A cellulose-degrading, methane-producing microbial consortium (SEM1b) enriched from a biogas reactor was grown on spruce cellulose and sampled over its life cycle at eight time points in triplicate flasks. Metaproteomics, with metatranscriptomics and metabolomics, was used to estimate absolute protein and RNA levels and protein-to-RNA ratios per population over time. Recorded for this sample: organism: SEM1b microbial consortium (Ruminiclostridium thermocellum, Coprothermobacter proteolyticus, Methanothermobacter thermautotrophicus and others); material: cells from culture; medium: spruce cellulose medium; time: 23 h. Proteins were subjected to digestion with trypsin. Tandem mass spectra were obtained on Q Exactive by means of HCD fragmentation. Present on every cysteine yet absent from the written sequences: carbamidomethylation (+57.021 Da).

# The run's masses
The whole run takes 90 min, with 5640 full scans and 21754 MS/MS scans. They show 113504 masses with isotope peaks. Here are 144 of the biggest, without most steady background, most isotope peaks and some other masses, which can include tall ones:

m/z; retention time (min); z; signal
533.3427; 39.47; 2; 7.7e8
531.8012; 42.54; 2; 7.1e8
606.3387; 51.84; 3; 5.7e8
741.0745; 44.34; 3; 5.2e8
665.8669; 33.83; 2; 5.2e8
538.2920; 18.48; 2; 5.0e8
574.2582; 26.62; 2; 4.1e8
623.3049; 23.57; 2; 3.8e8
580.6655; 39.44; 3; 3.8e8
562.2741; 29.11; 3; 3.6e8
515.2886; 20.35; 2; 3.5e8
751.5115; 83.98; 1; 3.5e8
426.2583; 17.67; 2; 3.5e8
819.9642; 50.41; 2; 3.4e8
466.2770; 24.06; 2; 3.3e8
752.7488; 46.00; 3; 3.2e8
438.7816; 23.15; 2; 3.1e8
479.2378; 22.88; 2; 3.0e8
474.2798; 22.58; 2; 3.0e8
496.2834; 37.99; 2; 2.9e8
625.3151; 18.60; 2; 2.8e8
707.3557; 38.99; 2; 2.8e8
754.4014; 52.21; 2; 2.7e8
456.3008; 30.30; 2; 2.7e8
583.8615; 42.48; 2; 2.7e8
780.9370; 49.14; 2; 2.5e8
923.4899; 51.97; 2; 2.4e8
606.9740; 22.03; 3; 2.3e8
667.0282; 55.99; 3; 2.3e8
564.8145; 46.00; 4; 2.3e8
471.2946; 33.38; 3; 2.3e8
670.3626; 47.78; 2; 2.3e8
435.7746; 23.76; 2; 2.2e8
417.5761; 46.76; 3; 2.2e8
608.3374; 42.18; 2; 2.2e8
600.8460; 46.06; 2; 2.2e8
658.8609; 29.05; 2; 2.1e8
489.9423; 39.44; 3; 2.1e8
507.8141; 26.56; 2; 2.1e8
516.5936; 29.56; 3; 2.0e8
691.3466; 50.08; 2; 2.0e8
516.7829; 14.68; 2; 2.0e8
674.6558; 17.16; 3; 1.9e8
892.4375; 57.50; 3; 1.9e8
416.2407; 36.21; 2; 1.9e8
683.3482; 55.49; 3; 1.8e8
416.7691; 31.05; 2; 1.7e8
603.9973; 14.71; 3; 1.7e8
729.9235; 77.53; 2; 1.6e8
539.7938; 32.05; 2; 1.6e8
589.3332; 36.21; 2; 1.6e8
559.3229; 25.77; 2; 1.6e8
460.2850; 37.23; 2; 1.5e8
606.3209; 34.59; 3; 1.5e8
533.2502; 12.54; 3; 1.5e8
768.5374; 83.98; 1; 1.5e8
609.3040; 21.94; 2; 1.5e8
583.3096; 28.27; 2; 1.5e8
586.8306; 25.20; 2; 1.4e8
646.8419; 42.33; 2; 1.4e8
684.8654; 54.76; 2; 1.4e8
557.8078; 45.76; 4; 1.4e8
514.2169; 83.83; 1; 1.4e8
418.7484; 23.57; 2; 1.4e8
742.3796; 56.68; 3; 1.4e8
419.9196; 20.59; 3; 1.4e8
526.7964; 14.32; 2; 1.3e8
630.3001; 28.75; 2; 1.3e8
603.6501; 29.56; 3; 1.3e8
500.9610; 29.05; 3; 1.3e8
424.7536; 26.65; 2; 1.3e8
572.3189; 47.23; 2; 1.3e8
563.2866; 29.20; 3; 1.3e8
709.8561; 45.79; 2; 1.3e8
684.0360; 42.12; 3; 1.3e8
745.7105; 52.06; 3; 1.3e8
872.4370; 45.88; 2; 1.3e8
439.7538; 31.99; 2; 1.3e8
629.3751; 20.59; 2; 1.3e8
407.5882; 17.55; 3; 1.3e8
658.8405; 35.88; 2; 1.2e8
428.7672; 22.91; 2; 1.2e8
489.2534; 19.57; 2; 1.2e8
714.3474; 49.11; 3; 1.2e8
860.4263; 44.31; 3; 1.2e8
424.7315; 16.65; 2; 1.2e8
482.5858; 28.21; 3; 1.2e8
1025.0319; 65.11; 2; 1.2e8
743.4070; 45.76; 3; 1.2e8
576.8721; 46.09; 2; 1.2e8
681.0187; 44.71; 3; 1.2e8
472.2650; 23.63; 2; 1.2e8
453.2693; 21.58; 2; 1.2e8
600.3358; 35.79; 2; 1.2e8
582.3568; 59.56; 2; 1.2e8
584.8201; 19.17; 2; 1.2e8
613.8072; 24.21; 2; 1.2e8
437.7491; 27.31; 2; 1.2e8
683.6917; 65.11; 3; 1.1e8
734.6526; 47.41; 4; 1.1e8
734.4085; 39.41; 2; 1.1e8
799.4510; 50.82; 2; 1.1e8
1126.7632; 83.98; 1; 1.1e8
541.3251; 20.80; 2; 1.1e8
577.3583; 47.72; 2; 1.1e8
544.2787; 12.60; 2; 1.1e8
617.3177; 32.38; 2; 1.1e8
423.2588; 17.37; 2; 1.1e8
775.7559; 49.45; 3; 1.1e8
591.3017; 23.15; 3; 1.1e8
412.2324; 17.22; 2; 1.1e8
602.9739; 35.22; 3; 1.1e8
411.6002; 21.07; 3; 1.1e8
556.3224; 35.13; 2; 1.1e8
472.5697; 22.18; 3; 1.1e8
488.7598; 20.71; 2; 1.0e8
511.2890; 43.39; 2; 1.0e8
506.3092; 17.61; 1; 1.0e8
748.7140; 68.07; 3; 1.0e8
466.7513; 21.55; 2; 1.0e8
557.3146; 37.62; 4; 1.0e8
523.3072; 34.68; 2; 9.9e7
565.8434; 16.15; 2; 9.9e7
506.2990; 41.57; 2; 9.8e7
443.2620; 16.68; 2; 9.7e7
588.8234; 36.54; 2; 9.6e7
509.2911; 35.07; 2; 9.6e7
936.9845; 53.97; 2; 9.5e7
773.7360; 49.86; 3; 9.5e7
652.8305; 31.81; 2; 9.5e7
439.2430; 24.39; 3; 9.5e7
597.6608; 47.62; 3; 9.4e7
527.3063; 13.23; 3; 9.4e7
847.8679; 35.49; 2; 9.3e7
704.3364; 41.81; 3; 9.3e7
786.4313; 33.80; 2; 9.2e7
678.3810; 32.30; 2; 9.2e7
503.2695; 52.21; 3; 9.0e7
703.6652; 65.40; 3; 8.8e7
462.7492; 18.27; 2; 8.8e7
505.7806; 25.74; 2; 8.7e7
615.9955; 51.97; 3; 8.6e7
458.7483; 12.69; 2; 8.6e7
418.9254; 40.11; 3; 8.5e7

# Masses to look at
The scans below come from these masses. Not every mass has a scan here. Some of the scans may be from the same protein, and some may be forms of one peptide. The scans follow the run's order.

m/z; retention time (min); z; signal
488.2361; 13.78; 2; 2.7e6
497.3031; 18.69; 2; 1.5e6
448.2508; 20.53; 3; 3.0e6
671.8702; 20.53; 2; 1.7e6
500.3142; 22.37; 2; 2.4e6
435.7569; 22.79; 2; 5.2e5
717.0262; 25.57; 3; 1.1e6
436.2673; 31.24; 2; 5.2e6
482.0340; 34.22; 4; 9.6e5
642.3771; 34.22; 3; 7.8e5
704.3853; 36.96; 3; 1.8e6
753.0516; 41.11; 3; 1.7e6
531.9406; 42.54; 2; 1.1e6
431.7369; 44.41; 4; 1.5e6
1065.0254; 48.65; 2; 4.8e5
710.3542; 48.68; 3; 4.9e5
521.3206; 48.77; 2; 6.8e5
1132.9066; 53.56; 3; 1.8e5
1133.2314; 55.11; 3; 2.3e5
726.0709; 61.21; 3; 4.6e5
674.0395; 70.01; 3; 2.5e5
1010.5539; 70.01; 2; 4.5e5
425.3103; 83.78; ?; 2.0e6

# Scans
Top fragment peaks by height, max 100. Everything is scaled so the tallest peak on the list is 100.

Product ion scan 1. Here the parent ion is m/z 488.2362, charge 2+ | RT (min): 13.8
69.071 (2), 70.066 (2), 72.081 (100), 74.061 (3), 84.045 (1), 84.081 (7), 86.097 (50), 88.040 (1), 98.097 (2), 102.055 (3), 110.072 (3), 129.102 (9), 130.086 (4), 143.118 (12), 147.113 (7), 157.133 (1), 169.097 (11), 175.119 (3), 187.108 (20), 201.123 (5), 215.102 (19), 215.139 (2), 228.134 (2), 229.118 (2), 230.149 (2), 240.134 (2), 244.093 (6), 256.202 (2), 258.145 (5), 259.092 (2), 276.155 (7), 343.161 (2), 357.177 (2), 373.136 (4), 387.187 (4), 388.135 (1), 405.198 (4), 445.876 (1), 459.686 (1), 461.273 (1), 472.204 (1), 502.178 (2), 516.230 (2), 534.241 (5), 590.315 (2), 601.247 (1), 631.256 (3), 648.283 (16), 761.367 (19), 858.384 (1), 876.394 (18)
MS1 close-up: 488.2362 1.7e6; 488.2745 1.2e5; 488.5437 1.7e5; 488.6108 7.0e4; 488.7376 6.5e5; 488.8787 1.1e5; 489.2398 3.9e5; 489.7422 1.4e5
Identified fragments:
147.113  y1
276.155  y2
405.198  y3
534.241  y4
648.283  y5
761.367  y6
876.394  y7
215.102  b2
129.102  y1-18
130.086  y1-17
258.145  y2-18
387.187  y3-18
516.230  y4-18
631.256  y5-17
858.384  y7-18
187.108  a2
201.123  internal DI-28
228.134  internal IN
229.118  internal DI
244.093  internal NE
259.092  internal EE
343.161  internal DIN
357.177  internal INE
373.136  internal NEE
388.135  internal EEE
472.204  internal DINE
502.178  internal NEEE
72.081  Imm-V
84.045  Imm-E-18
84.081  Imm-K-17
86.097  Imm-L/I
88.040  Imm-D
102.055  Imm-E
Candidate: VDINEEEK
Probability correct: 99%
Protein: Transcription termination/antitermination protein NusA (nusA, A3DE47, Acetivibrio thermocellus)

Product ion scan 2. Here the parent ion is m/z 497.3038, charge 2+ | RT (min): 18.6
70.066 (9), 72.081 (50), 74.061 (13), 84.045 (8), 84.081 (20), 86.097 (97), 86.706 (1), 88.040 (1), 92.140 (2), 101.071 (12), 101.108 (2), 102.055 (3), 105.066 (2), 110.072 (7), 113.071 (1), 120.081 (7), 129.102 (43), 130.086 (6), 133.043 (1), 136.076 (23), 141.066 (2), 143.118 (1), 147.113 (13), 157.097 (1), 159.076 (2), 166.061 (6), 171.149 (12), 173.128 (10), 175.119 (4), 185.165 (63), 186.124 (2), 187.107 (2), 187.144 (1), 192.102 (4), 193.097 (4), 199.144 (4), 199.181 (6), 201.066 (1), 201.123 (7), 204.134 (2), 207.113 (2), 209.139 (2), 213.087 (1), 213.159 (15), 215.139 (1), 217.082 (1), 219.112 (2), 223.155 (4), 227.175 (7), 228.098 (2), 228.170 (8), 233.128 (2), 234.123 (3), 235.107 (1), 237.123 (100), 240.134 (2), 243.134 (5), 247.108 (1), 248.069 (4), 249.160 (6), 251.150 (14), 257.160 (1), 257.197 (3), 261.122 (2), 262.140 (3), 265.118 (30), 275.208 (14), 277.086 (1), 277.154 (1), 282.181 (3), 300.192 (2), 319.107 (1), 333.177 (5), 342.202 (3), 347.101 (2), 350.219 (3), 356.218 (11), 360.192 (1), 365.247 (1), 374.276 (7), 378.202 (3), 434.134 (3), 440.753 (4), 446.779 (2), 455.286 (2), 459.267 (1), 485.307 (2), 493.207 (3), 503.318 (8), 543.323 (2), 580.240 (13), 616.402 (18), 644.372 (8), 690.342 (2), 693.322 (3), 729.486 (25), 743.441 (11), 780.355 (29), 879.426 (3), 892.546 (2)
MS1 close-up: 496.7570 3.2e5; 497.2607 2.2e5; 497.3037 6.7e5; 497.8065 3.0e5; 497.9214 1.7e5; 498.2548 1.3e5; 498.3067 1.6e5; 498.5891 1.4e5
Identified fragments:
147.113  y1
275.208  y2
374.276  y3
503.318  y4
616.402  y5
729.486  y6
365.247  y6^2+
892.546  y7
446.779  y7^2+
265.118  b2
378.202  b3
129.102  y1-18
130.086  y1-17
257.197  y2-18
485.307  y4-18
300.192  y5-17^2+
247.108  b2-18
360.192  b3-18
74.061  a1
237.123  a2
199.181  internal II-28
215.139  internal IE-28
227.175  internal II
228.170  internal VK
243.134  internal IE
249.160  internal YI-28
277.154  internal YI
342.202  internal IEV
356.218  internal IIE
455.286  internal IIEV
72.081  Imm-V
84.045  Imm-E-18
84.081  Imm-K-17
86.097  Imm-L/I
101.108  Imm-K
102.055  Imm-E
136.076  Imm-Y
Candidate: TYIIEVKK
Probability correct: 99%
Protein: Transcription termination/antitermination protein NusA (nusA, A3DE47, Acetivibrio thermocellus)
Looks chimeric with: LVSISCADK/2 at m/z 496.76, with b2 213.159, y2 262.140, y3 333.177, y4 493.207, y5 580.240, y6 693.322, y7 780.355, y8 879.426

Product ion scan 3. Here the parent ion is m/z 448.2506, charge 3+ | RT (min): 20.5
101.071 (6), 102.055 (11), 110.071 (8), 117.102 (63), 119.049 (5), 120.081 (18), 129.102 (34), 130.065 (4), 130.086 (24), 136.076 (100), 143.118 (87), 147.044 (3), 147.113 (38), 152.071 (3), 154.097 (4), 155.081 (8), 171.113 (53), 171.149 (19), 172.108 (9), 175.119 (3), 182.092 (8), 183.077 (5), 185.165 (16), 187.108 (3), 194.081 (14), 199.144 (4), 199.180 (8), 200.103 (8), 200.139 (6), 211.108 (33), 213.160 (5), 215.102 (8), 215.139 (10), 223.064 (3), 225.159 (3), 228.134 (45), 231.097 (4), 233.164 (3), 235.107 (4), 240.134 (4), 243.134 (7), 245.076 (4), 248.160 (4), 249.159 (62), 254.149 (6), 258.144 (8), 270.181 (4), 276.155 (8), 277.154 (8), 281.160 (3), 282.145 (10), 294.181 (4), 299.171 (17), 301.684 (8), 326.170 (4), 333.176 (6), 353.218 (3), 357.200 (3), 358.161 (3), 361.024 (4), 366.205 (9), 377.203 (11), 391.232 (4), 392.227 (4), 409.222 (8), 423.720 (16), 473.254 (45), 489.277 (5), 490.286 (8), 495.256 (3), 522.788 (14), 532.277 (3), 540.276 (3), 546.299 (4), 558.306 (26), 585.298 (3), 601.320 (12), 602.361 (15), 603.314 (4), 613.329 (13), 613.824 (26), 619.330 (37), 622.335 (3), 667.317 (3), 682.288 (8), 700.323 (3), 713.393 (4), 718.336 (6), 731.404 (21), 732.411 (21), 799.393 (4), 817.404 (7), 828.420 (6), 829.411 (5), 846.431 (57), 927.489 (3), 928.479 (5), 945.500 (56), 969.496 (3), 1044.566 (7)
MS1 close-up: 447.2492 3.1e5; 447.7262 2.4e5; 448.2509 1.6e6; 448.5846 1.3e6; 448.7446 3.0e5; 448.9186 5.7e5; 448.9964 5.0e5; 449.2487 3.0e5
Identified fragments:
147.113  y1
276.155  y2
333.176  y3
489.277  y4
602.361  y5
301.684  y5^2+
731.404  y6
366.205  y6^2+
846.431  y7
423.720  y7^2+
945.500  y8
473.254  y8^2+
1044.566  y9
522.788  y9^2+
558.306  y10^2+
622.335  y11^2+
228.134  b2
299.171  b3
129.102  y1-18
130.086  y1-17
258.144  y2-18
713.393  y6-18
357.200  y6-18^2+
828.420  y7-18
829.411  y7-17
927.489  y8-18
928.479  y8-17
613.329  y11-18^2+
613.824  y11-17^2+
211.108  b2-17
281.160  b3-18
282.145  b3-17
200.139  a2
270.181  internal AVV
358.161  internal DEL
101.071  Imm-Q
102.055  Imm-E
Candidate: VQAVVDELRGEK
Probability correct: 99%
Protein: Transcription termination/antitermination protein NusA (nusA, A3DE47, Acetivibrio thermocellus)

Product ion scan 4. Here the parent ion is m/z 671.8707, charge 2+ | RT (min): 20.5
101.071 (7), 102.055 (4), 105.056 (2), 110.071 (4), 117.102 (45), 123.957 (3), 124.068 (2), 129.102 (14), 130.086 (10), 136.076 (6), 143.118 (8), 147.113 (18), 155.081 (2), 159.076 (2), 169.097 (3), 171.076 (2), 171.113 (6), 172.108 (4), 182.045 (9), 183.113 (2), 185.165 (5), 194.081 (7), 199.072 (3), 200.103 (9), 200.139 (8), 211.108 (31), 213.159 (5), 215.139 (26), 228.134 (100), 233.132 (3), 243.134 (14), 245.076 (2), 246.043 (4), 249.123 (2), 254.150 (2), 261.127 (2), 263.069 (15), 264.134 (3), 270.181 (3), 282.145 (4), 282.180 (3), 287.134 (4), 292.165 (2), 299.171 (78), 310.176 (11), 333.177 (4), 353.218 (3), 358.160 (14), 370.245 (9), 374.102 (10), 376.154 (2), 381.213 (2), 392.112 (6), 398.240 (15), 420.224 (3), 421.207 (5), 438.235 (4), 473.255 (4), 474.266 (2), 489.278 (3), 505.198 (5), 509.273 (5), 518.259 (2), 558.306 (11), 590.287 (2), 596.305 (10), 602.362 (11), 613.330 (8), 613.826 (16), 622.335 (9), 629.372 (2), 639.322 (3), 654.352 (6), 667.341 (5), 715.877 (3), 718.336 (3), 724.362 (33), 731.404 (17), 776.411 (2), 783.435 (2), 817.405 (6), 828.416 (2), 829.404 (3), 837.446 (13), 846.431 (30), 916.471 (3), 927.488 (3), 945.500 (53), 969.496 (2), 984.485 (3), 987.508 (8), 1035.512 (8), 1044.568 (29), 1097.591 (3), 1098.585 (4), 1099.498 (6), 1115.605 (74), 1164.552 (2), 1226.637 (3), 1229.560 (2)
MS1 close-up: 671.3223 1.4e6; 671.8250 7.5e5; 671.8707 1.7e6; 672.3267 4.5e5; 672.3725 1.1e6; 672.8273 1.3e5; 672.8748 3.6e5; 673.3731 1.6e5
The same neutral mass as scan 3, at another charge and at about the same time. Recurring here: that scan's y5, y6, y7, y8, y8^2+, y9, y10^2+ and y11^2+.
Identified fragments:
147.113  y1
333.177  y3
489.278  y4
602.362  y5
731.404  y6
846.431  y7
945.500  y8
473.255  y8^2+
1044.568  y9
1115.605  y10
558.306  y10^2+
622.335  y11^2+
228.134  b2
299.171  b3
398.240  b4
129.102  y1-18
130.086  y1-17
828.416  y7-18
829.404  y7-17
927.488  y8-18
1097.591  y10-18
1098.585  y10-17
1226.637  y11-17
613.330  y11-18^2+
613.826  y11-17^2+
211.108  b2-17
282.145  b3-17
381.213  b4-17
200.139  a2
370.245  a4
143.118  internal AV-28
171.113  internal AV
172.108  internal QA-28
200.103  internal QA
215.139  internal EL-28
243.134  internal EL
245.076  internal DE
270.181  internal AVV
358.160  internal DEL
101.071  Imm-Q
102.055  Imm-E
Candidate: VQAVVDELRGEK
Probability correct: 99%
Protein: Transcription termination/antitermination protein NusA (nusA, A3DE47, Acetivibrio thermocellus)

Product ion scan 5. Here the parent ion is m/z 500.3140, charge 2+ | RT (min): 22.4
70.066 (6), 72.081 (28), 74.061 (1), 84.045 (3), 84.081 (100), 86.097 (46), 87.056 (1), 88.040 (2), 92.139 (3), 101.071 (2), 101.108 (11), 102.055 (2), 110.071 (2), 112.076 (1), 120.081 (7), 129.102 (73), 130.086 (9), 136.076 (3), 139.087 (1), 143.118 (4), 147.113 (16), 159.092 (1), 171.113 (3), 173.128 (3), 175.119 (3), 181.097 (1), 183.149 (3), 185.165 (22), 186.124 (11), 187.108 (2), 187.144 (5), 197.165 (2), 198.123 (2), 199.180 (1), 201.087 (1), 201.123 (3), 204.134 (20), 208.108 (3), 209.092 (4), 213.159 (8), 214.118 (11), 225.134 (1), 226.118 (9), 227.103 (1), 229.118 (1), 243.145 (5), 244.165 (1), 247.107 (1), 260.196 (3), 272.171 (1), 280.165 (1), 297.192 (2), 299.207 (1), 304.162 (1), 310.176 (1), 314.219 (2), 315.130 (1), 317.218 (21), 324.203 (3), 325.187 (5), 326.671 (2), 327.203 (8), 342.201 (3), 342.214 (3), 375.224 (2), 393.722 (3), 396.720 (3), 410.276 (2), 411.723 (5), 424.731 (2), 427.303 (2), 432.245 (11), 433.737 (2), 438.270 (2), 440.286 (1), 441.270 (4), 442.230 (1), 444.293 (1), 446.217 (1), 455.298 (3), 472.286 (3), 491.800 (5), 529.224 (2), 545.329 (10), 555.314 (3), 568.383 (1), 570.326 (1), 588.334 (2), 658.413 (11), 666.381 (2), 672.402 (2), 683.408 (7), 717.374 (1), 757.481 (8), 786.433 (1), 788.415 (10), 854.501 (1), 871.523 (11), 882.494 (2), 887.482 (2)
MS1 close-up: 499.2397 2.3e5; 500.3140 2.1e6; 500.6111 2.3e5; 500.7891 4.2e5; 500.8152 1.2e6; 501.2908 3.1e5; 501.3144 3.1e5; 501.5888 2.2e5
Identified fragments:
147.113  y1
204.134  y2
317.218  y3
432.245  y4
545.329  y5
658.413  y6
757.481  y7
871.523  y8
243.145  b2
342.214  b3
455.298  b4
568.383  b5
683.408  b6
129.102  y1-18
130.086  y1-17
186.124  y2-18
187.108  y2-17
299.207  y3-18
854.501  y8-17
225.134  b2-18
226.118  b2-17
324.203  b3-18
325.187  b3-17
438.270  b4-17
666.381  b6-17
101.108  a1
314.219  a3
427.303  a4
491.800  prec-17^2+
327.203  internal NVI
342.201  internal IID
440.286  internal NVII
441.270  internal VIID
72.081  Imm-V
84.081  Imm-K-17
86.097  Imm-L/I
87.056  Imm-N
88.040  Imm-D
Candidate: KNVIIDLGK
Probability correct: 99%
Protein: Transcription termination/antitermination protein NusA (nusA, A3DE47, Acetivibrio thermocellus)

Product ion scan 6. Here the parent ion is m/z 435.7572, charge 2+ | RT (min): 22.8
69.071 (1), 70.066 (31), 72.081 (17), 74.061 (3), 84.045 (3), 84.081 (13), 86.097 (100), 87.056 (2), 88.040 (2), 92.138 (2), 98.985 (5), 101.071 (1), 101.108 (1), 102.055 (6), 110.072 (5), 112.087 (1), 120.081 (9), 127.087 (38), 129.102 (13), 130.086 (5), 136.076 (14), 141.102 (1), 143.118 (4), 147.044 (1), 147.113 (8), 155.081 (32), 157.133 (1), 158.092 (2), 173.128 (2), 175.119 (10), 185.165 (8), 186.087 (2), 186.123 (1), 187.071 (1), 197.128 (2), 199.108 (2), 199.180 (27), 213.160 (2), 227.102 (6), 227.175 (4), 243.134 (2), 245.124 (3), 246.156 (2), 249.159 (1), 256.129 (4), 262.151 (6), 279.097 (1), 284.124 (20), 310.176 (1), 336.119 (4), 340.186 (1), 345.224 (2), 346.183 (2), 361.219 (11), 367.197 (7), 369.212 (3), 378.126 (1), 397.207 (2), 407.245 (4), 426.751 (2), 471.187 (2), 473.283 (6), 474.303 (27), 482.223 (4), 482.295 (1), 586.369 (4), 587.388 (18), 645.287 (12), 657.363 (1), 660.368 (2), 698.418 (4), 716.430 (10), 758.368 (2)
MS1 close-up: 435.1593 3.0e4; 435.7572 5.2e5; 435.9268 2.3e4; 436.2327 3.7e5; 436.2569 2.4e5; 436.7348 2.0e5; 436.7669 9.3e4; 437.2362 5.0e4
Identified fragments:
175.119  y1
262.151  y2
361.219  y3
474.303  y4
587.388  y5
716.430  y6
407.245  y7^2+
155.081  b2
284.124  b3
397.207  b4
158.092  y1-17
245.124  y2-17
698.418  y6-18
127.087  a2
256.129  a3
369.212  a4
426.751  prec-18^2+
185.165  internal LV-28
199.108  internal PQ[Deamidated]-28
199.180  internal IL-28
213.160  internal LV
227.102  internal PQ[Deamidated]
227.175  internal IL
243.134  internal Q[Deamidated]I
340.186  internal PQ[Deamidated]I
70.066  Imm-P
72.081  Imm-V
86.097  Imm-L/I
112.087  Imm-R-17
Candidate: GPQ[Deamidated]ILVSR
Probability correct: 99%
Protein: Transcription termination/antitermination protein NusA (nusA, A3DE47, Acetivibrio thermocellus)

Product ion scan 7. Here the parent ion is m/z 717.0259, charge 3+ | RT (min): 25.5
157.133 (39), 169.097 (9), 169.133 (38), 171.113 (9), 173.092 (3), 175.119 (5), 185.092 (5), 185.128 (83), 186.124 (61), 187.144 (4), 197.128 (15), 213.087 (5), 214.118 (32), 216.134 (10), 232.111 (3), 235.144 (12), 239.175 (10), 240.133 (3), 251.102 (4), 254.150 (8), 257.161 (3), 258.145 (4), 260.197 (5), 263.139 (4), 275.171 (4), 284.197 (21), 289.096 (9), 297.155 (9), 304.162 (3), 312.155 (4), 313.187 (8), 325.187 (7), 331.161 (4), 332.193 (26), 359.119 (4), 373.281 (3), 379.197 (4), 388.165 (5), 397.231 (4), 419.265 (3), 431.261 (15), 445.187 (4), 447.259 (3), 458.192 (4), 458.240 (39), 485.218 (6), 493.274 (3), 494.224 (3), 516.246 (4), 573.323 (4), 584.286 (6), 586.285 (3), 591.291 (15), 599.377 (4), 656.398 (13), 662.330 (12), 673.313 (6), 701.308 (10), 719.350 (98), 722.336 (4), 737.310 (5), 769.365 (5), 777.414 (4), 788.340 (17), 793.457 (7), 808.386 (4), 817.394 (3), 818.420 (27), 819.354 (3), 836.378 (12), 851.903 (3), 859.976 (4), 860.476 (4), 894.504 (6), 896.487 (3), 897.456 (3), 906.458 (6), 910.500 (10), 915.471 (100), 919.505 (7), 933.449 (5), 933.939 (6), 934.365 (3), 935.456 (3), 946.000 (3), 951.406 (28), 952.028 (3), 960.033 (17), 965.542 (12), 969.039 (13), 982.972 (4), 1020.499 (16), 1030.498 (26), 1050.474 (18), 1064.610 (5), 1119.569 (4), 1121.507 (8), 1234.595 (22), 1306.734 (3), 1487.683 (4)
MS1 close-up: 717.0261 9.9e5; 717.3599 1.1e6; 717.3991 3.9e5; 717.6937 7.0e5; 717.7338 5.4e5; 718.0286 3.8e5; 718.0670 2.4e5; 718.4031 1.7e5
Identified fragments:
275.171  y2
332.193  y3
431.261  y4
216.134  y4^2+
591.291  y5
662.330  y6
719.350  y7
818.420  y8
915.471  y9
458.240  y9^2+
1030.498  y10
1487.683  y14
808.386  y15^2+
851.903  y16^2+
982.972  y18^2+
185.128  b2
284.197  b3
447.259  b4
777.414  b7
906.458  b8
1020.499  b9
1119.569  b10
1234.595  b11
257.161  y2-18
258.145  y2-17
157.133  a2
419.265  a4
169.133  internal PV-28
171.113  internal AV
185.092  internal DP-28
186.124  internal NV-28
197.128  internal PV
213.087  internal DP
214.118  internal NV
235.144  internal VY-28
251.102  internal YS
254.150  internal PVG
263.139  internal VY
289.096  internal GAC
312.155  internal VDP
325.187  internal PVGA
331.161  internal SKD
359.119  internal DEN
379.197  internal YSK
388.165  internal VGAC
445.187  internal CVGQ
458.192  internal DENV
485.218  internal PVGAC
494.224  internal YSKD
584.286  internal PVGACV
Candidate: IAVYSKDENVDPVGACVGQK
Probability correct: 99%
Protein: Transcription termination/antitermination protein NusA (nusA, A3DE47, Acetivibrio thermocellus)

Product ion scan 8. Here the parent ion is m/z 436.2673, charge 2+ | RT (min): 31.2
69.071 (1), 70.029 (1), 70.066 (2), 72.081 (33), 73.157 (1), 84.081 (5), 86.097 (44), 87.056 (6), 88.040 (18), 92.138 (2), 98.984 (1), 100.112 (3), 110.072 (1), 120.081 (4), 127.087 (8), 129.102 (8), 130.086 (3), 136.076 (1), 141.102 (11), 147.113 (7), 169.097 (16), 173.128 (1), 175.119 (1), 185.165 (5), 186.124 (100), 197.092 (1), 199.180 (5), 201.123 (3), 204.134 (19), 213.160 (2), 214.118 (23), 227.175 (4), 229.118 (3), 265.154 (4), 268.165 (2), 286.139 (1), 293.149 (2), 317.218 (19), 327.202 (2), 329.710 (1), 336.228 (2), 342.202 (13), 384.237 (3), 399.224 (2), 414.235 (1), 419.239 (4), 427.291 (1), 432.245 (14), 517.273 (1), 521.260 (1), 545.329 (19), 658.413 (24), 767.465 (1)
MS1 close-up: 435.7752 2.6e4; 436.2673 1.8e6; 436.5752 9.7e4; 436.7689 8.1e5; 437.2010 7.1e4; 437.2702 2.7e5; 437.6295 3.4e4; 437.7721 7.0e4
Against scan 5, the neutral mass is about 128.09 Da lighter. The peaks in common include that scan's y1, y2, y3, y4, y5 and y6. Moved by the same mass: scan 5's b3 to 214.118 (b2 here), b4 to 327.202 (b3 here).
Identified fragments:
147.113  y1
204.134  y2
317.218  y3
432.245  y4
545.329  y5
658.413  y6
329.710  y6^2+
214.118  b2
327.202  b3
129.102  y1-18
130.086  y1-17
414.235  y4-18
197.092  b2-17
87.056  a1
186.124  a2
185.165  internal VI-28
199.180  internal II-28
201.123  internal ID-28
213.160  internal VI
227.175  internal II
229.118  internal ID
286.139  internal DLG
342.202  internal IID
399.224  internal IDLG
72.081  Imm-V
84.081  Imm-K-17
86.097  Imm-L/I
88.040  Imm-D
Candidate: NVIIDLGK
Probability correct: 99%
Protein: Transcription termination/antitermination protein NusA (nusA, A3DE47, Acetivibrio thermocellus)

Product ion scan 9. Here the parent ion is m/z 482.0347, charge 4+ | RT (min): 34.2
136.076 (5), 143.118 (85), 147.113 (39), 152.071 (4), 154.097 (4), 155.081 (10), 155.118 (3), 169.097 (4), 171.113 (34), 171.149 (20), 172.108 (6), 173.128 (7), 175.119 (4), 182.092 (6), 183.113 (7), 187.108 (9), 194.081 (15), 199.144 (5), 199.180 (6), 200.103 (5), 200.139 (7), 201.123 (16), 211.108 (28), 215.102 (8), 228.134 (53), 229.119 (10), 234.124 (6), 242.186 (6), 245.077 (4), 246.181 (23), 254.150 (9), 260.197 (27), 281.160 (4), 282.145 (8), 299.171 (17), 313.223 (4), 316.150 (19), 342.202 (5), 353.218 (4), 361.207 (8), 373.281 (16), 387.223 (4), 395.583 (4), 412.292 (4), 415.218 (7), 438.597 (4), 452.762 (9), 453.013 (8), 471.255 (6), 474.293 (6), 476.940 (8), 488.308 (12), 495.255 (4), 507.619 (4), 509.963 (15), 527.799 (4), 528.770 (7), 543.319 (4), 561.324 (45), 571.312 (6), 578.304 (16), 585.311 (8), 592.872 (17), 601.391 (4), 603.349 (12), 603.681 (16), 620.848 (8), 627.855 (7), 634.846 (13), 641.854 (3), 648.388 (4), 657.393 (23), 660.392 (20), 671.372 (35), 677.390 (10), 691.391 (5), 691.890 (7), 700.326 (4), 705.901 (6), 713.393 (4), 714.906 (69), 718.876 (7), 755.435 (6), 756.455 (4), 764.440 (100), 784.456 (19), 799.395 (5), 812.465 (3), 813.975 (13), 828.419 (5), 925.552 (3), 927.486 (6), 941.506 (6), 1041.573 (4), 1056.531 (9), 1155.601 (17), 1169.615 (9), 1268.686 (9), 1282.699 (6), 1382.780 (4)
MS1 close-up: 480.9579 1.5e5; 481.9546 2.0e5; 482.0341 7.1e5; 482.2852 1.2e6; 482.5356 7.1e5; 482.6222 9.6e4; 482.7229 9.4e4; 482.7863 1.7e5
Against scan 3, this peptide measures about 582.38 Da heavier. Recurring here: scan 3's b2, b3 and y1. Moved by the same mass, divided by the ion's charge: scan 3's y5^2+ to 592.872 (y10^2+ here), y6^2+ to 657.393 (y11^2+ here), y7^2+ to 714.906 (y12^2+ here), y8^2+ to 764.440 (y13^2+ here), y9^2+ to 813.975 (y14^2+ here).
Identified fragments:
147.113  y1
260.197  y2
373.281  y3
488.308  y4
601.391  y5
592.872  y10^2+
395.583  y10^3+
657.393  y11^2+
438.597  y11^3+
714.906  y12^2+
476.940  y12^3+
764.440  y13^2+
509.963  y13^3+
813.975  y14^2+
228.134  b2
299.171  b3
648.388  y11-18^2+
705.901  y12-18^2+
755.435  y13-18^2+
211.108  b2-17
281.160  b3-18
282.145  b3-17
200.139  a2
342.202  internal IDI
Candidate: VQAVVDELRGEKIDIIK
Probability correct: 99%
Protein: Transcription termination/antitermination protein NusA (nusA, A3DE47, Acetivibrio thermocellus)
Looks chimeric with: KIAVGSDLVSLDVK/3 at m/z 481.95, with b2 242.186, y2 246.181, b3 313.223, y3 361.207, b4 412.292, y4 474.293, y5 561.324, y6 660.392, b7 671.372, b8 784.456

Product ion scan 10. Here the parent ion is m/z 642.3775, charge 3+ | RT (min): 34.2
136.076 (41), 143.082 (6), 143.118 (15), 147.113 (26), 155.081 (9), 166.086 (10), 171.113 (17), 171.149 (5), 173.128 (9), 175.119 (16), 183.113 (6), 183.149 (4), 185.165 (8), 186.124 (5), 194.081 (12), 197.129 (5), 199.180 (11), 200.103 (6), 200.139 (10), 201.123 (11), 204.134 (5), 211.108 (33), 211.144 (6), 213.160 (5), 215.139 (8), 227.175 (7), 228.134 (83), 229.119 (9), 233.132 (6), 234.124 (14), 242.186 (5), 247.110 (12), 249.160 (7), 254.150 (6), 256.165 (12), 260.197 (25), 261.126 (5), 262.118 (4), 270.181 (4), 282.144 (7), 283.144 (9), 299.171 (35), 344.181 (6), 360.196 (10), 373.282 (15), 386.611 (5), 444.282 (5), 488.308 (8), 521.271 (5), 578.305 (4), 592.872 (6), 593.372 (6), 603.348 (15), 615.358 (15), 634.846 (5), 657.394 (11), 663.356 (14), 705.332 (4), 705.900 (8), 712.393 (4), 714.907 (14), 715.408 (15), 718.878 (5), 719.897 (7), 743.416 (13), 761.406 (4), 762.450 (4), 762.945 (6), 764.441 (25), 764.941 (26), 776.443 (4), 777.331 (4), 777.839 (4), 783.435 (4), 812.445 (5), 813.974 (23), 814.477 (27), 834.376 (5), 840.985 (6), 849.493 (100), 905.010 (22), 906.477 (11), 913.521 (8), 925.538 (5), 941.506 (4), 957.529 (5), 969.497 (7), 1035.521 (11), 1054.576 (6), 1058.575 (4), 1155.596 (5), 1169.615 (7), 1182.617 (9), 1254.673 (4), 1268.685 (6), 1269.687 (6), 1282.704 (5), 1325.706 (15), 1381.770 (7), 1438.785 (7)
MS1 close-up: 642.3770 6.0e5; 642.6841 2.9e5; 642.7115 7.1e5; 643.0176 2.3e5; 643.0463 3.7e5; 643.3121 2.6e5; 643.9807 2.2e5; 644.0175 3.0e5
The same neutral mass as scan 9, in a different charge state and at about the same time. Recurring here: that scan's y2, y3, y4, y10^2+, y11^2+, y12^2+, y13^2+ and y14^2+.
Identified fragments:
147.113  y1
260.197  y2
373.282  y3
488.308  y4
592.872  y10^2+
657.394  y11^2+
714.907  y12^2+
764.441  y13^2+
813.974  y14^2+
849.493  y15^2+
913.521  y16^2+
228.134  b2
299.171  b3
242.186  y2-18
705.900  y12-18^2+
840.985  y15-17^2+
905.010  y16-17^2+
211.108  b2-17
282.144  b3-17
200.139  a2
143.118  internal AV-28
171.113  internal AV
199.180  internal II-28
200.103  internal QA
201.123  internal ID-28
227.175  internal II
229.119  internal ID
270.181  internal AVV
593.372  y10^2+ M+1
715.408  y12^2+ M+1
764.941  y13^2+ M+1
814.477  y14^2+ M+1
Candidate: VQAVVDELRGEKIDIIK
Probability correct: 99%
Protein: Transcription termination/antitermination protein NusA (nusA, A3DE47, Acetivibrio thermocellus)

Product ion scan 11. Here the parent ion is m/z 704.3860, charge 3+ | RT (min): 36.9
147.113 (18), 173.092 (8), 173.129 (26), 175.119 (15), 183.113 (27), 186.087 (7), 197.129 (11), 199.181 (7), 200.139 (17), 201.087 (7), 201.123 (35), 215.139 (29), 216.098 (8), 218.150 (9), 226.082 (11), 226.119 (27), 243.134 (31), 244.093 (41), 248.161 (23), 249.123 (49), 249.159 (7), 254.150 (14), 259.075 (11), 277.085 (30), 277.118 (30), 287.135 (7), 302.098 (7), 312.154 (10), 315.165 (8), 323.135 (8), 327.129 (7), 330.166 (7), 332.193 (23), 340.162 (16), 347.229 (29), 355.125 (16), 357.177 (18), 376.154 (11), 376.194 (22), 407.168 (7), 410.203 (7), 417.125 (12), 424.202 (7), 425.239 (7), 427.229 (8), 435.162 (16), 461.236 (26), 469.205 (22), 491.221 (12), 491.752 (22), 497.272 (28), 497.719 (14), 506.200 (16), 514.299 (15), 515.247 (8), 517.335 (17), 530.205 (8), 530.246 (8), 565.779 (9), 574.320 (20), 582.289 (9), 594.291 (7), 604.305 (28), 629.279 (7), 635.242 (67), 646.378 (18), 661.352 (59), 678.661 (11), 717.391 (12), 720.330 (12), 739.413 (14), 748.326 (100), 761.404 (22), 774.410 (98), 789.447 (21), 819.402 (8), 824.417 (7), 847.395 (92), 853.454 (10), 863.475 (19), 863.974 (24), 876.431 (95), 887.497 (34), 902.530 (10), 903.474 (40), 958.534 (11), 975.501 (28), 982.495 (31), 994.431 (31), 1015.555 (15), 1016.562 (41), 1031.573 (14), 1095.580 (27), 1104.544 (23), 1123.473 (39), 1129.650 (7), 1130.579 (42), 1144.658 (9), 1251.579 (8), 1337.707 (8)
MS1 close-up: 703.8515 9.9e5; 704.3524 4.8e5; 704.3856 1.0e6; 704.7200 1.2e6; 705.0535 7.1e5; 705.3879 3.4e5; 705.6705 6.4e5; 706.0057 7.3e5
Identified fragments:
147.113  y1
218.150  y2
332.193  y3
461.236  y4
574.320  y5
661.352  y6
903.474  y8
1016.562  y9
1129.650  y10
514.299  b5
739.413  b7
853.454  b8
427.229  b8^2+
982.495  b9
491.752  b9^2+
1095.580  b10
1337.707  b12
200.139  y2-18
201.123  y2-17
315.165  y3-17
497.272  b5-17
717.391  b13-17^2+
287.135  internal TAN
312.154  internal EIS-18
330.166  internal EIS
340.162  internal NPQ
357.177  internal NEL
469.205  internal PQNE
582.289  internal PQNEL
Candidate: KVTANPQNELLEISIENAK
Probability correct: 99%
Protein: Transcription termination/antitermination protein NusA (nusA, A3DE47, Acetivibrio thermocellus)

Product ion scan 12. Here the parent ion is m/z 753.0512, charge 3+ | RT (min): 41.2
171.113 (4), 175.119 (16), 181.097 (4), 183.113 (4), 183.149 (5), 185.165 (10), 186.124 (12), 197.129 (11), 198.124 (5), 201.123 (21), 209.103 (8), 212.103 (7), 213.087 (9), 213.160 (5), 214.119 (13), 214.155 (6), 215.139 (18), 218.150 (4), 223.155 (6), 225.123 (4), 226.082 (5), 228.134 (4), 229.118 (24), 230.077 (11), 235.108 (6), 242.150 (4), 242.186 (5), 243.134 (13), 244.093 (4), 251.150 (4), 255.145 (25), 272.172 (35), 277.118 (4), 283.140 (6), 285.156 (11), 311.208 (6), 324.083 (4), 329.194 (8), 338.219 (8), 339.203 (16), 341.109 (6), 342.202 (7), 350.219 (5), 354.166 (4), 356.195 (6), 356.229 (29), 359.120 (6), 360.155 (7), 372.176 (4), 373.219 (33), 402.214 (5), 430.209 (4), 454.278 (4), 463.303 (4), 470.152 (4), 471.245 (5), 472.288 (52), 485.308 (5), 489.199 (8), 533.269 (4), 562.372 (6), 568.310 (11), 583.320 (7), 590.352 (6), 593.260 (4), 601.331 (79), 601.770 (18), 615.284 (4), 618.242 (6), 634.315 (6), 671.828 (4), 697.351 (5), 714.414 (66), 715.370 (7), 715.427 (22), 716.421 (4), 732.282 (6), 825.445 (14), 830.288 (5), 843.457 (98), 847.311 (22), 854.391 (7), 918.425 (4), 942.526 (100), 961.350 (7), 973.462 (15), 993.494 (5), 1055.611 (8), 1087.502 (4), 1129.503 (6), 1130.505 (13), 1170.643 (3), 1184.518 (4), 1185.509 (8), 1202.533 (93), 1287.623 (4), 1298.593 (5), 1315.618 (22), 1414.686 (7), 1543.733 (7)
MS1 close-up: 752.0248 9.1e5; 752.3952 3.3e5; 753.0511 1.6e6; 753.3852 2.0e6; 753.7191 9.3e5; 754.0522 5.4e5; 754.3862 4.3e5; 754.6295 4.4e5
Identified fragments:
175.119  y1
272.172  y2
373.219  y3
472.288  y4
601.331  y5
714.414  y6
843.457  y7
942.526  y8
1055.611  y9
1170.643  y10
242.186  b2
356.229  b3
568.310  b5
973.462  b8
1087.502  b9
1202.533  b10
601.770  b10^2+
1315.618  b11
1414.686  b12
1543.733  b13
993.494  b17^2+
255.145  y2-17
356.195  y3-17
454.278  y4-18
228.134  y4-17^2+
583.320  y5-18
825.445  y7-18
338.219  b3-18
339.203  b3-17
1184.518  b10-18
1185.509  b10-17
593.260  b10-17^2+
1298.593  b11-17
1287.623  a11
183.113  internal VT-18
185.165  internal IV-28
201.123  internal VT
212.103  internal NP
213.087  internal PD
213.160  internal IV
215.139  internal EI-28
225.123  internal EI-18
226.082  internal EN-18
229.118  internal DI
230.077  internal ND
243.134  internal EI
244.093  internal EN
277.118  internal FE
341.109  internal END-18
342.202  internal IVE
354.166  internal EIE-18
359.120  internal END
360.155  internal PDF
372.176  internal EIE
471.245  internal VEIE
489.199  internal PDFE
618.242  internal PDFEE
732.282  internal PDFEEN
Candidate: KINPDFEENDIVEIEVTPR
Probability correct: 99%
Protein: Transcription termination/antitermination protein NusA (nusA, A3DE47, Acetivibrio thermocellus)

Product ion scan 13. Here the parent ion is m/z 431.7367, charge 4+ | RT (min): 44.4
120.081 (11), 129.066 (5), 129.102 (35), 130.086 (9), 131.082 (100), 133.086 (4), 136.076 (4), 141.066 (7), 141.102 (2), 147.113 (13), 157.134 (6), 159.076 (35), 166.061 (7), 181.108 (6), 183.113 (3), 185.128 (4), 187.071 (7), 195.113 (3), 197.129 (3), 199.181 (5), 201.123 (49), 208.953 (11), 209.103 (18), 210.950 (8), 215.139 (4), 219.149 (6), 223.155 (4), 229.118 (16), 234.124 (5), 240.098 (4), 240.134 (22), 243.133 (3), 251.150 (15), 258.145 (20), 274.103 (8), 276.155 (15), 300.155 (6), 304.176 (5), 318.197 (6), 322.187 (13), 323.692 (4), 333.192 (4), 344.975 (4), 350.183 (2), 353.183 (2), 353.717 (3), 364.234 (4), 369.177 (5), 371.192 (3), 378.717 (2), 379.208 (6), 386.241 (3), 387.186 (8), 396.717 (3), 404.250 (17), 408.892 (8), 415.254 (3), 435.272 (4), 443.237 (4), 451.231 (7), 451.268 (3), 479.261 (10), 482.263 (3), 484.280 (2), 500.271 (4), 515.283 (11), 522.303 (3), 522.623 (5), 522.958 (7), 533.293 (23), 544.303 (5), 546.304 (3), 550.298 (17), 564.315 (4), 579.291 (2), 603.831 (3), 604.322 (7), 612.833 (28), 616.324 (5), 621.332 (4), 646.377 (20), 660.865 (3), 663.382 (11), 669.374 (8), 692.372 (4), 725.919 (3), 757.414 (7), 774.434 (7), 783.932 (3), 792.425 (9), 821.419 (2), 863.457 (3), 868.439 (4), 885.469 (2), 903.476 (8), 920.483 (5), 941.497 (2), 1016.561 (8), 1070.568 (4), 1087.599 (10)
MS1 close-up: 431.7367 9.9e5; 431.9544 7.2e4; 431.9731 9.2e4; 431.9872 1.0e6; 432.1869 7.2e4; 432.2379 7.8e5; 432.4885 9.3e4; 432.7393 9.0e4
Identified fragments:
147.113  y1
276.155  y2
404.250  y3
533.293  y4
646.377  y5
323.692  y5^2+
774.434  y6
903.476  y7
1016.561  y8
1087.599  y9
544.303  y9^2+
612.833  y10^2+
408.892  y10^3+
669.374  y11^2+
725.919  y12^2+
484.280  y12^3+
522.623  y13^3+
546.304  y14^3+
159.076  b2
274.103  b3
387.186  b4
500.271  b5
129.102  y1-18
130.086  y1-17
258.145  y2-18
386.241  y3-18
515.283  y4-18
757.414  y6-17
378.717  y6-18^2+
379.208  y6-17^2+
885.469  y7-18
443.237  y7-18^2+
1070.568  y9-17
603.831  y10-18^2+
604.322  y10-17^2+
660.865  y11-17^2+
141.066  b2-18
369.177  b4-18
482.263  b5-18
131.082  a2
157.134  internal AL-28
181.108  internal HA-28
185.128  internal AL
187.071  internal AD
201.123  internal DL-28
209.103  internal HA
215.139  internal LE-28
223.155  internal IH-28
229.118  internal DL
243.133  internal LE
251.150  internal IH
300.155  internal ADL
322.187  internal IHA
353.183  internal LEQ-18
364.234  internal LIH
371.192  internal LEQ
435.272  internal LIHA
451.231  internal HALE
479.261  internal DLIH
522.958  y13^3+ M+1
Candidate: SADLIHALEQLEKEK
Probability correct: 99%
Protein: Transcription termination/antitermination protein NusA (nusA, A3DE47, Acetivibrio thermocellus)

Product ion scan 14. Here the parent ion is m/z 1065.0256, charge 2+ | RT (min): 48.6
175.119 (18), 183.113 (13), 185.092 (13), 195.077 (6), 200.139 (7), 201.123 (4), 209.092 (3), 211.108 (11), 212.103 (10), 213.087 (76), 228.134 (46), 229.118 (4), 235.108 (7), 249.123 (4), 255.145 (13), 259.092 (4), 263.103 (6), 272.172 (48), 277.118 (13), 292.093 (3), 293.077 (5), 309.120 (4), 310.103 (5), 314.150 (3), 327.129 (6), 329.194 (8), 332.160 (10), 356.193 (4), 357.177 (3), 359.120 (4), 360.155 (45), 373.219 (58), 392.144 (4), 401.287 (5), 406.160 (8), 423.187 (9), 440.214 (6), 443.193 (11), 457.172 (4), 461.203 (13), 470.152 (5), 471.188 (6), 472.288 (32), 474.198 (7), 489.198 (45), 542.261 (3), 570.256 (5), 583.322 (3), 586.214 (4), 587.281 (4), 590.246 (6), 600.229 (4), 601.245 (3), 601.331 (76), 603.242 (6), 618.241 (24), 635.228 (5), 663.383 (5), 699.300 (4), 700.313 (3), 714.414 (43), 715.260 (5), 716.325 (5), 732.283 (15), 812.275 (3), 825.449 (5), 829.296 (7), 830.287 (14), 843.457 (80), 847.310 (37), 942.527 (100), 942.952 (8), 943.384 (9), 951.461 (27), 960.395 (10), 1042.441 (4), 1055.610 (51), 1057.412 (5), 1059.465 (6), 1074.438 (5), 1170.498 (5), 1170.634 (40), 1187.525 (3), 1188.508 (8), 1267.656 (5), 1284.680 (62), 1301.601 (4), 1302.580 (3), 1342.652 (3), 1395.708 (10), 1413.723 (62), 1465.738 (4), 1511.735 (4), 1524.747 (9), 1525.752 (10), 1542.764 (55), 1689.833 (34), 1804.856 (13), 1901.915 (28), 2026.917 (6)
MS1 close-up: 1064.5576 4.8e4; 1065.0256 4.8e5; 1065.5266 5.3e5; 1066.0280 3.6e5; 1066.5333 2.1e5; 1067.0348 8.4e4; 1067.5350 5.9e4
Against scan 12, the neutral mass is about 128.10 Da lighter. Shared peaks include that scan's y3, y4, y5, y6, y7, y8, y9 and y10. Moved by the same mass: scan 12's b3 to 228.134 (b2 here), b5 to 440.214 (b4 here), b10 to 1074.438 (b9 here), b11 to 1187.525 (b10 here).
Identified fragments:
175.119  y1
272.172  y2
373.219  y3
472.288  y4
601.331  y5
714.414  y6
843.457  y7
942.527  y8
1055.610  y9
1170.634  y10
1284.680  y11
1413.723  y12
1542.764  y13
1689.833  y14
1804.856  y15
1901.915  y16
951.461  y16^2+
228.134  b2
440.214  b4
587.281  b5
716.325  b6
1074.438  b9
1187.525  b10
255.145  y2-17
356.193  y3-17
583.322  y5-18
825.449  y7-18
1267.656  y11-17
1395.708  y12-18
1524.747  y13-18
1525.752  y13-17
942.952  y16-17^2+
211.108  b2-17
423.187  b4-17
570.256  b5-17
699.300  b6-17
1057.412  b9-17
1170.498  b10-17
200.139  a2
183.113  internal VT-18
185.092  internal PD-28
201.123  internal VT
212.103  internal NP
213.087  internal PD
229.118  internal DI
235.108  internal DF-28
249.123  internal FE-28
259.092  internal EE
263.103  internal DF
277.118  internal FE
327.129  internal NPD
359.120  internal END
360.155  internal PDF
392.144  internal DFE
406.160  internal FEE
474.198  internal NPDF
489.198  internal PDFE
618.241  internal PDFEE
732.283  internal PDFEEN
Candidate: INPDFEENDIVEIEVTPR
Probability correct: 99%
Protein: Transcription termination/antitermination protein NusA (nusA, A3DE47, Acetivibrio thermocellus)

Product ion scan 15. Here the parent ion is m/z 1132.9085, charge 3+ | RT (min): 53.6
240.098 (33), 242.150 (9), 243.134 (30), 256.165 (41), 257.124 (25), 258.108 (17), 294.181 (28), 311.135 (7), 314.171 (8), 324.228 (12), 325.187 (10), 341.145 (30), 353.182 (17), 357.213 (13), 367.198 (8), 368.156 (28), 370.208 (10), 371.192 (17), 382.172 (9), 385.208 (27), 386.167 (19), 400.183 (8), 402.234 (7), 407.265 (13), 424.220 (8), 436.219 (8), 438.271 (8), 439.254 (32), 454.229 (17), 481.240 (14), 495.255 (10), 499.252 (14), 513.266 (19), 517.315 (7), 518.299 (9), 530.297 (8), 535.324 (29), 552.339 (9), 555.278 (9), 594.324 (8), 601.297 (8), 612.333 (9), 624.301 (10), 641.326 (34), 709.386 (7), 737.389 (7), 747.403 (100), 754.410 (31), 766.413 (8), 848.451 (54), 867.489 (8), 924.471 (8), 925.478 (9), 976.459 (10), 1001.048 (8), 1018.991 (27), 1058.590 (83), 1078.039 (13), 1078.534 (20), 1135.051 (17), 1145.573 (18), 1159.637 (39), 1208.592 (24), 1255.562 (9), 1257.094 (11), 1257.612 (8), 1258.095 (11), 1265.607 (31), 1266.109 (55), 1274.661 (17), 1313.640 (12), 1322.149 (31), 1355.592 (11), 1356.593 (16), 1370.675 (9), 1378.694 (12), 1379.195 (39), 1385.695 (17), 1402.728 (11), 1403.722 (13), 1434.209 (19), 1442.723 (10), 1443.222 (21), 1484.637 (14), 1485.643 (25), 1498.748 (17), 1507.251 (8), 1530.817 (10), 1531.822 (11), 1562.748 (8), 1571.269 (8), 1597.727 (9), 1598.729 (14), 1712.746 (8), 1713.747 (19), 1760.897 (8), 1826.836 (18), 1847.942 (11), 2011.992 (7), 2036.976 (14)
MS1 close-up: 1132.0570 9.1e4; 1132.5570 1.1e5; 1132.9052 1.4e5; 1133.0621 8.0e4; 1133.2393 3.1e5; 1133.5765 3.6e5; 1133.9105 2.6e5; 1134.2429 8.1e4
Identified fragments:
294.181  y2
407.265  y3
535.324  y4
747.403  y6
848.451  y7
1058.590  y9
1159.637  y10
1274.661  y11
1402.728  y12
1530.817  y13
1760.897  y15
1847.942  y16
924.471  y16^2+
1078.039  y19^2+
1135.051  y20^2+
1208.592  y21^2+
1265.607  y22^2+
1322.149  y23^2+
1378.694  y24^2+
1442.723  y25^2+
1571.269  y27^2+
256.165  b3
385.208  b4
513.266  b5
641.326  b6
754.410  b7
867.489  b8
517.315  y4-18
518.299  y4-17
1385.695  y12-17
1257.094  y22-17^2+
1313.640  y23-17^2+
1434.209  y25-17^2+
1562.748  y27-17^2+
367.198  b4-18
495.255  b5-18
624.301  b6-17
737.389  b7-17
357.213  a4
240.098  internal EQ-18
242.150  internal QL
243.134  internal IE
257.124  internal QQ
258.108  internal EQ
314.171  internal AIE
341.145  internal PDQ
353.182  internal IEQ-18
368.156  internal EQQ-18
370.208  internal QQL
371.192  internal IEQ
386.167  internal EQQ
454.229  internal PDQL
499.252  internal IEQQ
601.297  internal PDQLF
1078.534  y19^2+ M+1
1266.109  y22^2+ M+1
1403.722  y12 M+1
1443.222  y25^2+ M+1
1531.822  y13 M+1
Candidate: AAIEQQLLNFNGSYSTEKQDTPITPDQLFK
Probability correct: 99%
Protein: Transcription termination/antitermination protein NusA (nusA, A3DE47, Acetivibrio thermocellus)

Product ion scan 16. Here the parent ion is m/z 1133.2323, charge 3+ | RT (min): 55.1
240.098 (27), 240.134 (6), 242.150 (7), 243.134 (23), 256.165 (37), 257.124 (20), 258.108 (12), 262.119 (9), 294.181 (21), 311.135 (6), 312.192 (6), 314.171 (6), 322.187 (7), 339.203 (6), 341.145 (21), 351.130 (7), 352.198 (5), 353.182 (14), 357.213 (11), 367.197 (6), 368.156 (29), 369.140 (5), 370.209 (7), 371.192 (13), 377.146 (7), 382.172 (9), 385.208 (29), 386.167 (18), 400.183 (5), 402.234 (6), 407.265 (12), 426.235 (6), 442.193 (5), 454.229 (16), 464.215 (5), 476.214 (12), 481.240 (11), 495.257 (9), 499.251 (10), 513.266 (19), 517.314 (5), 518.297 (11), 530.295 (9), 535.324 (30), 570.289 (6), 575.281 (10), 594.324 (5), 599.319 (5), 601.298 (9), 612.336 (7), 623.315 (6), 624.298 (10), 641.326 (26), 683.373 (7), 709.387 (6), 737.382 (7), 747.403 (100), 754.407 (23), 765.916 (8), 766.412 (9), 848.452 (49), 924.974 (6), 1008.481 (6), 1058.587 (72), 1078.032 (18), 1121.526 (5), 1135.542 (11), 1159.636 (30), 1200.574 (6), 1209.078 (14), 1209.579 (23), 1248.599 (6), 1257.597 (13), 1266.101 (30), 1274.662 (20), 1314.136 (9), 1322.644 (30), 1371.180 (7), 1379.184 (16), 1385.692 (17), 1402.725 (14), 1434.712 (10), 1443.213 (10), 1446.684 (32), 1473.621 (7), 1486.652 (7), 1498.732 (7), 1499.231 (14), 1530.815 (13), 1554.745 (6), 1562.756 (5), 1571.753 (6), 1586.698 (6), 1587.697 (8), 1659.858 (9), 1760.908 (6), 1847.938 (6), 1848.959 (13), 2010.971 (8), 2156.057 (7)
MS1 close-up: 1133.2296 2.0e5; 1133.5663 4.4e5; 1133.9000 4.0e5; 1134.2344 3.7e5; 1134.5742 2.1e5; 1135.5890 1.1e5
Relative to scan 15, the neutral mass is about 0.97 Da heavier. The peaks in common include scan 15's y9, y10, y11, y12, y13, y15, y16 and y19^2+. Shifted by that mass, divided by the ion's charge: scan 15's y20^2+ to 1135.542, y21^2+ to 1209.078, y22^2+ to 1266.101, y23^2+ to 1322.644, y24^2+ to 1379.184.
Identified fragments:
294.181  y2
407.265  y3
535.324  y4
747.403  y6
848.452  y7
1058.587  y9
1159.636  y10
1274.662  y11
1402.725  y12
1530.815  y13
765.916  y13^2+
1659.858  y14
1760.908  y15
1847.938  y16
1078.032  y19^2+
1135.542  y20^2+
1209.078  y21^2+
1266.101  y22^2+
1322.644  y23^2+
1379.184  y24^2+
1443.213  y25^2+
1571.753  y27^2+
256.165  b3
385.208  b4
513.266  b5
641.326  b6
754.407  b7
517.314  y4-18
518.297  y4-17
1385.692  y12-17
1200.574  y21-17^2+
1257.597  y22-17^2+
1314.136  y23-17^2+
1434.712  y25-17^2+
1498.732  y26-17^2+
1562.756  y27-18^2+
367.197  b4-18
495.257  b5-18
623.315  b6-18
624.298  b6-17
737.382  b7-17
357.213  a4
240.098  internal EQ-18
242.150  internal QL
243.134  internal IE
257.124  internal QQ
258.108  internal EQ
262.119  internal NF
312.192  internal TPI
314.171  internal AIE
341.145  internal PDQ
353.182  internal IEQ-18
368.156  internal EQQ-18
370.209  internal QQL
371.192  internal IEQ
377.146  internal NFN[Deamidated]
386.167  internal EQQ
442.193  internal QDTP
454.229  internal PDQL
499.251  internal IEQQ
601.298  internal PDQLF
766.412  y13^2+ M+1
1209.579  y21^2+ M+1
1499.231  y26-17^2+ M+1
Candidate: AAIEQQLLNFN[Deamidated]GSYSTEKQDTPITPDQLFK
Probability correct: 98%
Protein: Transcription termination/antitermination protein NusA (nusA, A3DE47, Acetivibrio thermocellus)

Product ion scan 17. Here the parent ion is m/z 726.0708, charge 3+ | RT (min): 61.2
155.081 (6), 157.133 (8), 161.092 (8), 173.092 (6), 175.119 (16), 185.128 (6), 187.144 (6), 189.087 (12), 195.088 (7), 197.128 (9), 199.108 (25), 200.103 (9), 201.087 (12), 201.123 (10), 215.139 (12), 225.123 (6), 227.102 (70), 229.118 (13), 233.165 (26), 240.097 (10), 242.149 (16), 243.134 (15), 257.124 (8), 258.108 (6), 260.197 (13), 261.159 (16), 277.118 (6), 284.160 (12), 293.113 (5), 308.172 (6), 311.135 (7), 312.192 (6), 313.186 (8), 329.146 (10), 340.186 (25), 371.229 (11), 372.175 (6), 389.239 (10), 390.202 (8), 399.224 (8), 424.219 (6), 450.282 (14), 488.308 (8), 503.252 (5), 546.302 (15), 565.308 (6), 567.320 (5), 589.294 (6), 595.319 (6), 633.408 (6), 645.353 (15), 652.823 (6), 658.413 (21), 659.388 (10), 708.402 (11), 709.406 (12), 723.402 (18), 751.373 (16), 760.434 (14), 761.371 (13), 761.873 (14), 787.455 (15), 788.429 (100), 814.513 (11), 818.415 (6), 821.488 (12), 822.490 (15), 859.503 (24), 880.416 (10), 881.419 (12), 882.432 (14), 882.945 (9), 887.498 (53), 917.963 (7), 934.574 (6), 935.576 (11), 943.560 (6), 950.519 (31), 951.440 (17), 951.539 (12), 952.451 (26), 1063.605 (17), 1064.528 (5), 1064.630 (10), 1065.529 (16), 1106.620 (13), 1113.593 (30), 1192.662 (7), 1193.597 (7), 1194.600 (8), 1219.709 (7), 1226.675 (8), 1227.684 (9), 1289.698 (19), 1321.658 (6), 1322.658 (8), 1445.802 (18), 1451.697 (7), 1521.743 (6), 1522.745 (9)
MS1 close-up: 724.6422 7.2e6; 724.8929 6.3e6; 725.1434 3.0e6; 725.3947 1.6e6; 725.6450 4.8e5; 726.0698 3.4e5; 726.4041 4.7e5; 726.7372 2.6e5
Identified fragments:
260.197  y2
389.239  y3
488.308  y4
658.413  y6
787.455  y7
950.519  y8
1063.605  y9
1289.698  y11
645.353  y11^2+
546.302  b4
659.388  b5
788.429  b6
887.498  b7
1113.593  b9
1226.675  b10
371.229  y3-18
760.434  a6
859.503  a7
340.186  internal PEI
372.175  internal ELE
390.202  internal LFE
399.224  internal EGIV
503.252  internal PEIY
1227.684  b10 M+1
Candidate: RLFELEVPEIYEGIVEIK
Probability correct: 99%
Protein: Transcription termination/antitermination protein NusA (nusA, A3DE47, Acetivibrio thermocellus)

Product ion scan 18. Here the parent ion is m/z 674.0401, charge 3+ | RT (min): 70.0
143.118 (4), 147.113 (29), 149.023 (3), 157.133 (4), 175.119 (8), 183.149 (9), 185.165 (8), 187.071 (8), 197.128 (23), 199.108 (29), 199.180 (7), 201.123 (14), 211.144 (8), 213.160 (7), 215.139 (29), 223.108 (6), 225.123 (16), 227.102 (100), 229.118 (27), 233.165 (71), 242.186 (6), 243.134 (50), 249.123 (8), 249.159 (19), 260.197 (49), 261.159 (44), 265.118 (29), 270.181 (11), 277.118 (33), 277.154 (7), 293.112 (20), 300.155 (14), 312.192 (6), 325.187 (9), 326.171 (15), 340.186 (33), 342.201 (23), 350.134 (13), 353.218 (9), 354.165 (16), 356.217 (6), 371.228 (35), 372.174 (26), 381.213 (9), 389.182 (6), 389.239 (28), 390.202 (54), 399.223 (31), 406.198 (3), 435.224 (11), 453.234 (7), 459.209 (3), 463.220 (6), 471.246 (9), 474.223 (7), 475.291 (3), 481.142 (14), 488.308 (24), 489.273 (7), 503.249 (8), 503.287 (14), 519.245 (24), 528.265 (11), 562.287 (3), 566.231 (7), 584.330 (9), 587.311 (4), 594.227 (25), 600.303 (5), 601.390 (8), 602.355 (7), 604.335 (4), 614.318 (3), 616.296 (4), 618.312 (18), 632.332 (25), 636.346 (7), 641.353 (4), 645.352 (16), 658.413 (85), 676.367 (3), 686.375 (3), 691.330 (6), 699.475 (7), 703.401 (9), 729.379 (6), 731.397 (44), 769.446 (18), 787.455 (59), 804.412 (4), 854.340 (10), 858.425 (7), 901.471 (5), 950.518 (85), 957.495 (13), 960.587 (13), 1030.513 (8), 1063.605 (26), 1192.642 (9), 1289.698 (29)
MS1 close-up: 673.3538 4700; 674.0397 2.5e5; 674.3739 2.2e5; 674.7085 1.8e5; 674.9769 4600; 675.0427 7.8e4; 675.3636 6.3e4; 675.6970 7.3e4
Compared with scan 17, the neutral mass is about 156.09 Da lighter. Recurring here: scan 17's y3, y4, y6, y7, y8, y9, y11 and y11^2+. Shifted by that mass: that scan's b4 to 390.202 (b3 here), b5 to 503.287 (b4 here), b6 to 632.332 (b5 here), b7 to 731.397 (b6 here), b9 to 957.495 (b8 here).
Identified fragments:
147.113  y1
260.197  y2
389.239  y3
488.308  y4
601.390  y5
658.413  y6
787.455  y7
950.518  y8
1063.605  y9
1192.642  y10
1289.698  y11
645.352  y11^2+
261.159  b2
390.202  b3
503.287  b4
632.332  b5
731.397  b6
957.495  b8
242.186  y2-18
371.228  y3-18
769.446  y7-18
636.346  y11-18^2+
686.375  y12-17^2+
614.318  b5-18
233.165  a2
475.291  a4
604.335  a5
703.401  a6
185.165  internal IV-28
187.071  internal EG
197.128  internal VP
199.108  internal PE-28
201.123  internal EV-28
213.160  internal IV
215.139  internal EL-28
225.123  internal EL-18
227.102  internal PE
229.118  internal EV
243.134  internal EL
249.123  internal FE-28
249.159  internal IY-28
265.118  internal YE-28
270.181  internal GIV
277.118  internal FE
277.154  internal IY
293.112  internal YE
300.155  internal EGI
326.171  internal EVP
340.186  internal PEI
342.201  internal LEV
350.134  internal YEG
354.165  internal ELE-18
372.174  internal ELE
399.223  internal EGIV
406.198  internal EIY
463.220  internal IYEG
471.246  internal ELEV
503.249  internal PEIY
519.245  internal FELE
Candidate: LFELEVPEIYEGIVEIK
Probability correct: 90%
Protein: Transcription termination/antitermination protein NusA (nusA, A3DE47, Acetivibrio thermocellus)

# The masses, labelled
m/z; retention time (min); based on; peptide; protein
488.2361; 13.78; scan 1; VDINEEEK; nusA
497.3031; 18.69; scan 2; TYIIEVKK; nusA
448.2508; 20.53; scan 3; VQAVVDELRGEK; nusA
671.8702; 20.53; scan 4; VQAVVDELRGEK; nusA
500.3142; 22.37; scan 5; KNVIIDLGK; nusA
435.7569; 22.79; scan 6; GPQ[Deamidated]ILVSR; nusA
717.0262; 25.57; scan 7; IAVYSKDENVDPVGACVGQK; nusA
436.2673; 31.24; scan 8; NVIIDLGK; nusA
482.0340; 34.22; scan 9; VQAVVDELRGEKIDIIK; nusA
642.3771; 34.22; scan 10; VQAVVDELRGEKIDIIK; nusA
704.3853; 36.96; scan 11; KVTANPQNELLEISIENAK; nusA
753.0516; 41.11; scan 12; KINPDFEENDIVEIEVTPR; nusA
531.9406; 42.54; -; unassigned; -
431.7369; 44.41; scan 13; SADLIHALEQLEKEK; nusA
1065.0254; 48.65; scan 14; INPDFEENDIVEIEVTPR; nusA
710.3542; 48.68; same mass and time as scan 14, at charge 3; INPDFEENDIVEIEVTPR; nusA
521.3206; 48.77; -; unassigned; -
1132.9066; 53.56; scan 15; AAIEQQLLNFNGSYSTEKQDTPITPDQLFK; nusA
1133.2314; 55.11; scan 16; AAIEQQLLNFN[Deamidated]GSYSTEKQDTPITPDQLFK; nusA
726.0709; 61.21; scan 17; RLFELEVPEIYEGIVEIK; nusA
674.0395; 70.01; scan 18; LFELEVPEIYEGIVEIK; nusA
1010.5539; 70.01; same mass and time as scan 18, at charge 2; LFELEVPEIYEGIVEIK; nusA
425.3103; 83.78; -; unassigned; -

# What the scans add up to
- Scans 1, 2, 3, 4, 5, 6, 7, 8, 9, 10, 11, 12, 13, 14, 15, 16, 17 and 18: 15 peptides of Transcription termination/antitermination protein NusA (nusA, A3DE47, Acetivibrio thermocellus). These scans cover residues 2-16, 63-100, 148-156, 180-187, 191-198, 206-223, 235-254, 258-274, 295-302 and 345-374 of its 404 residues.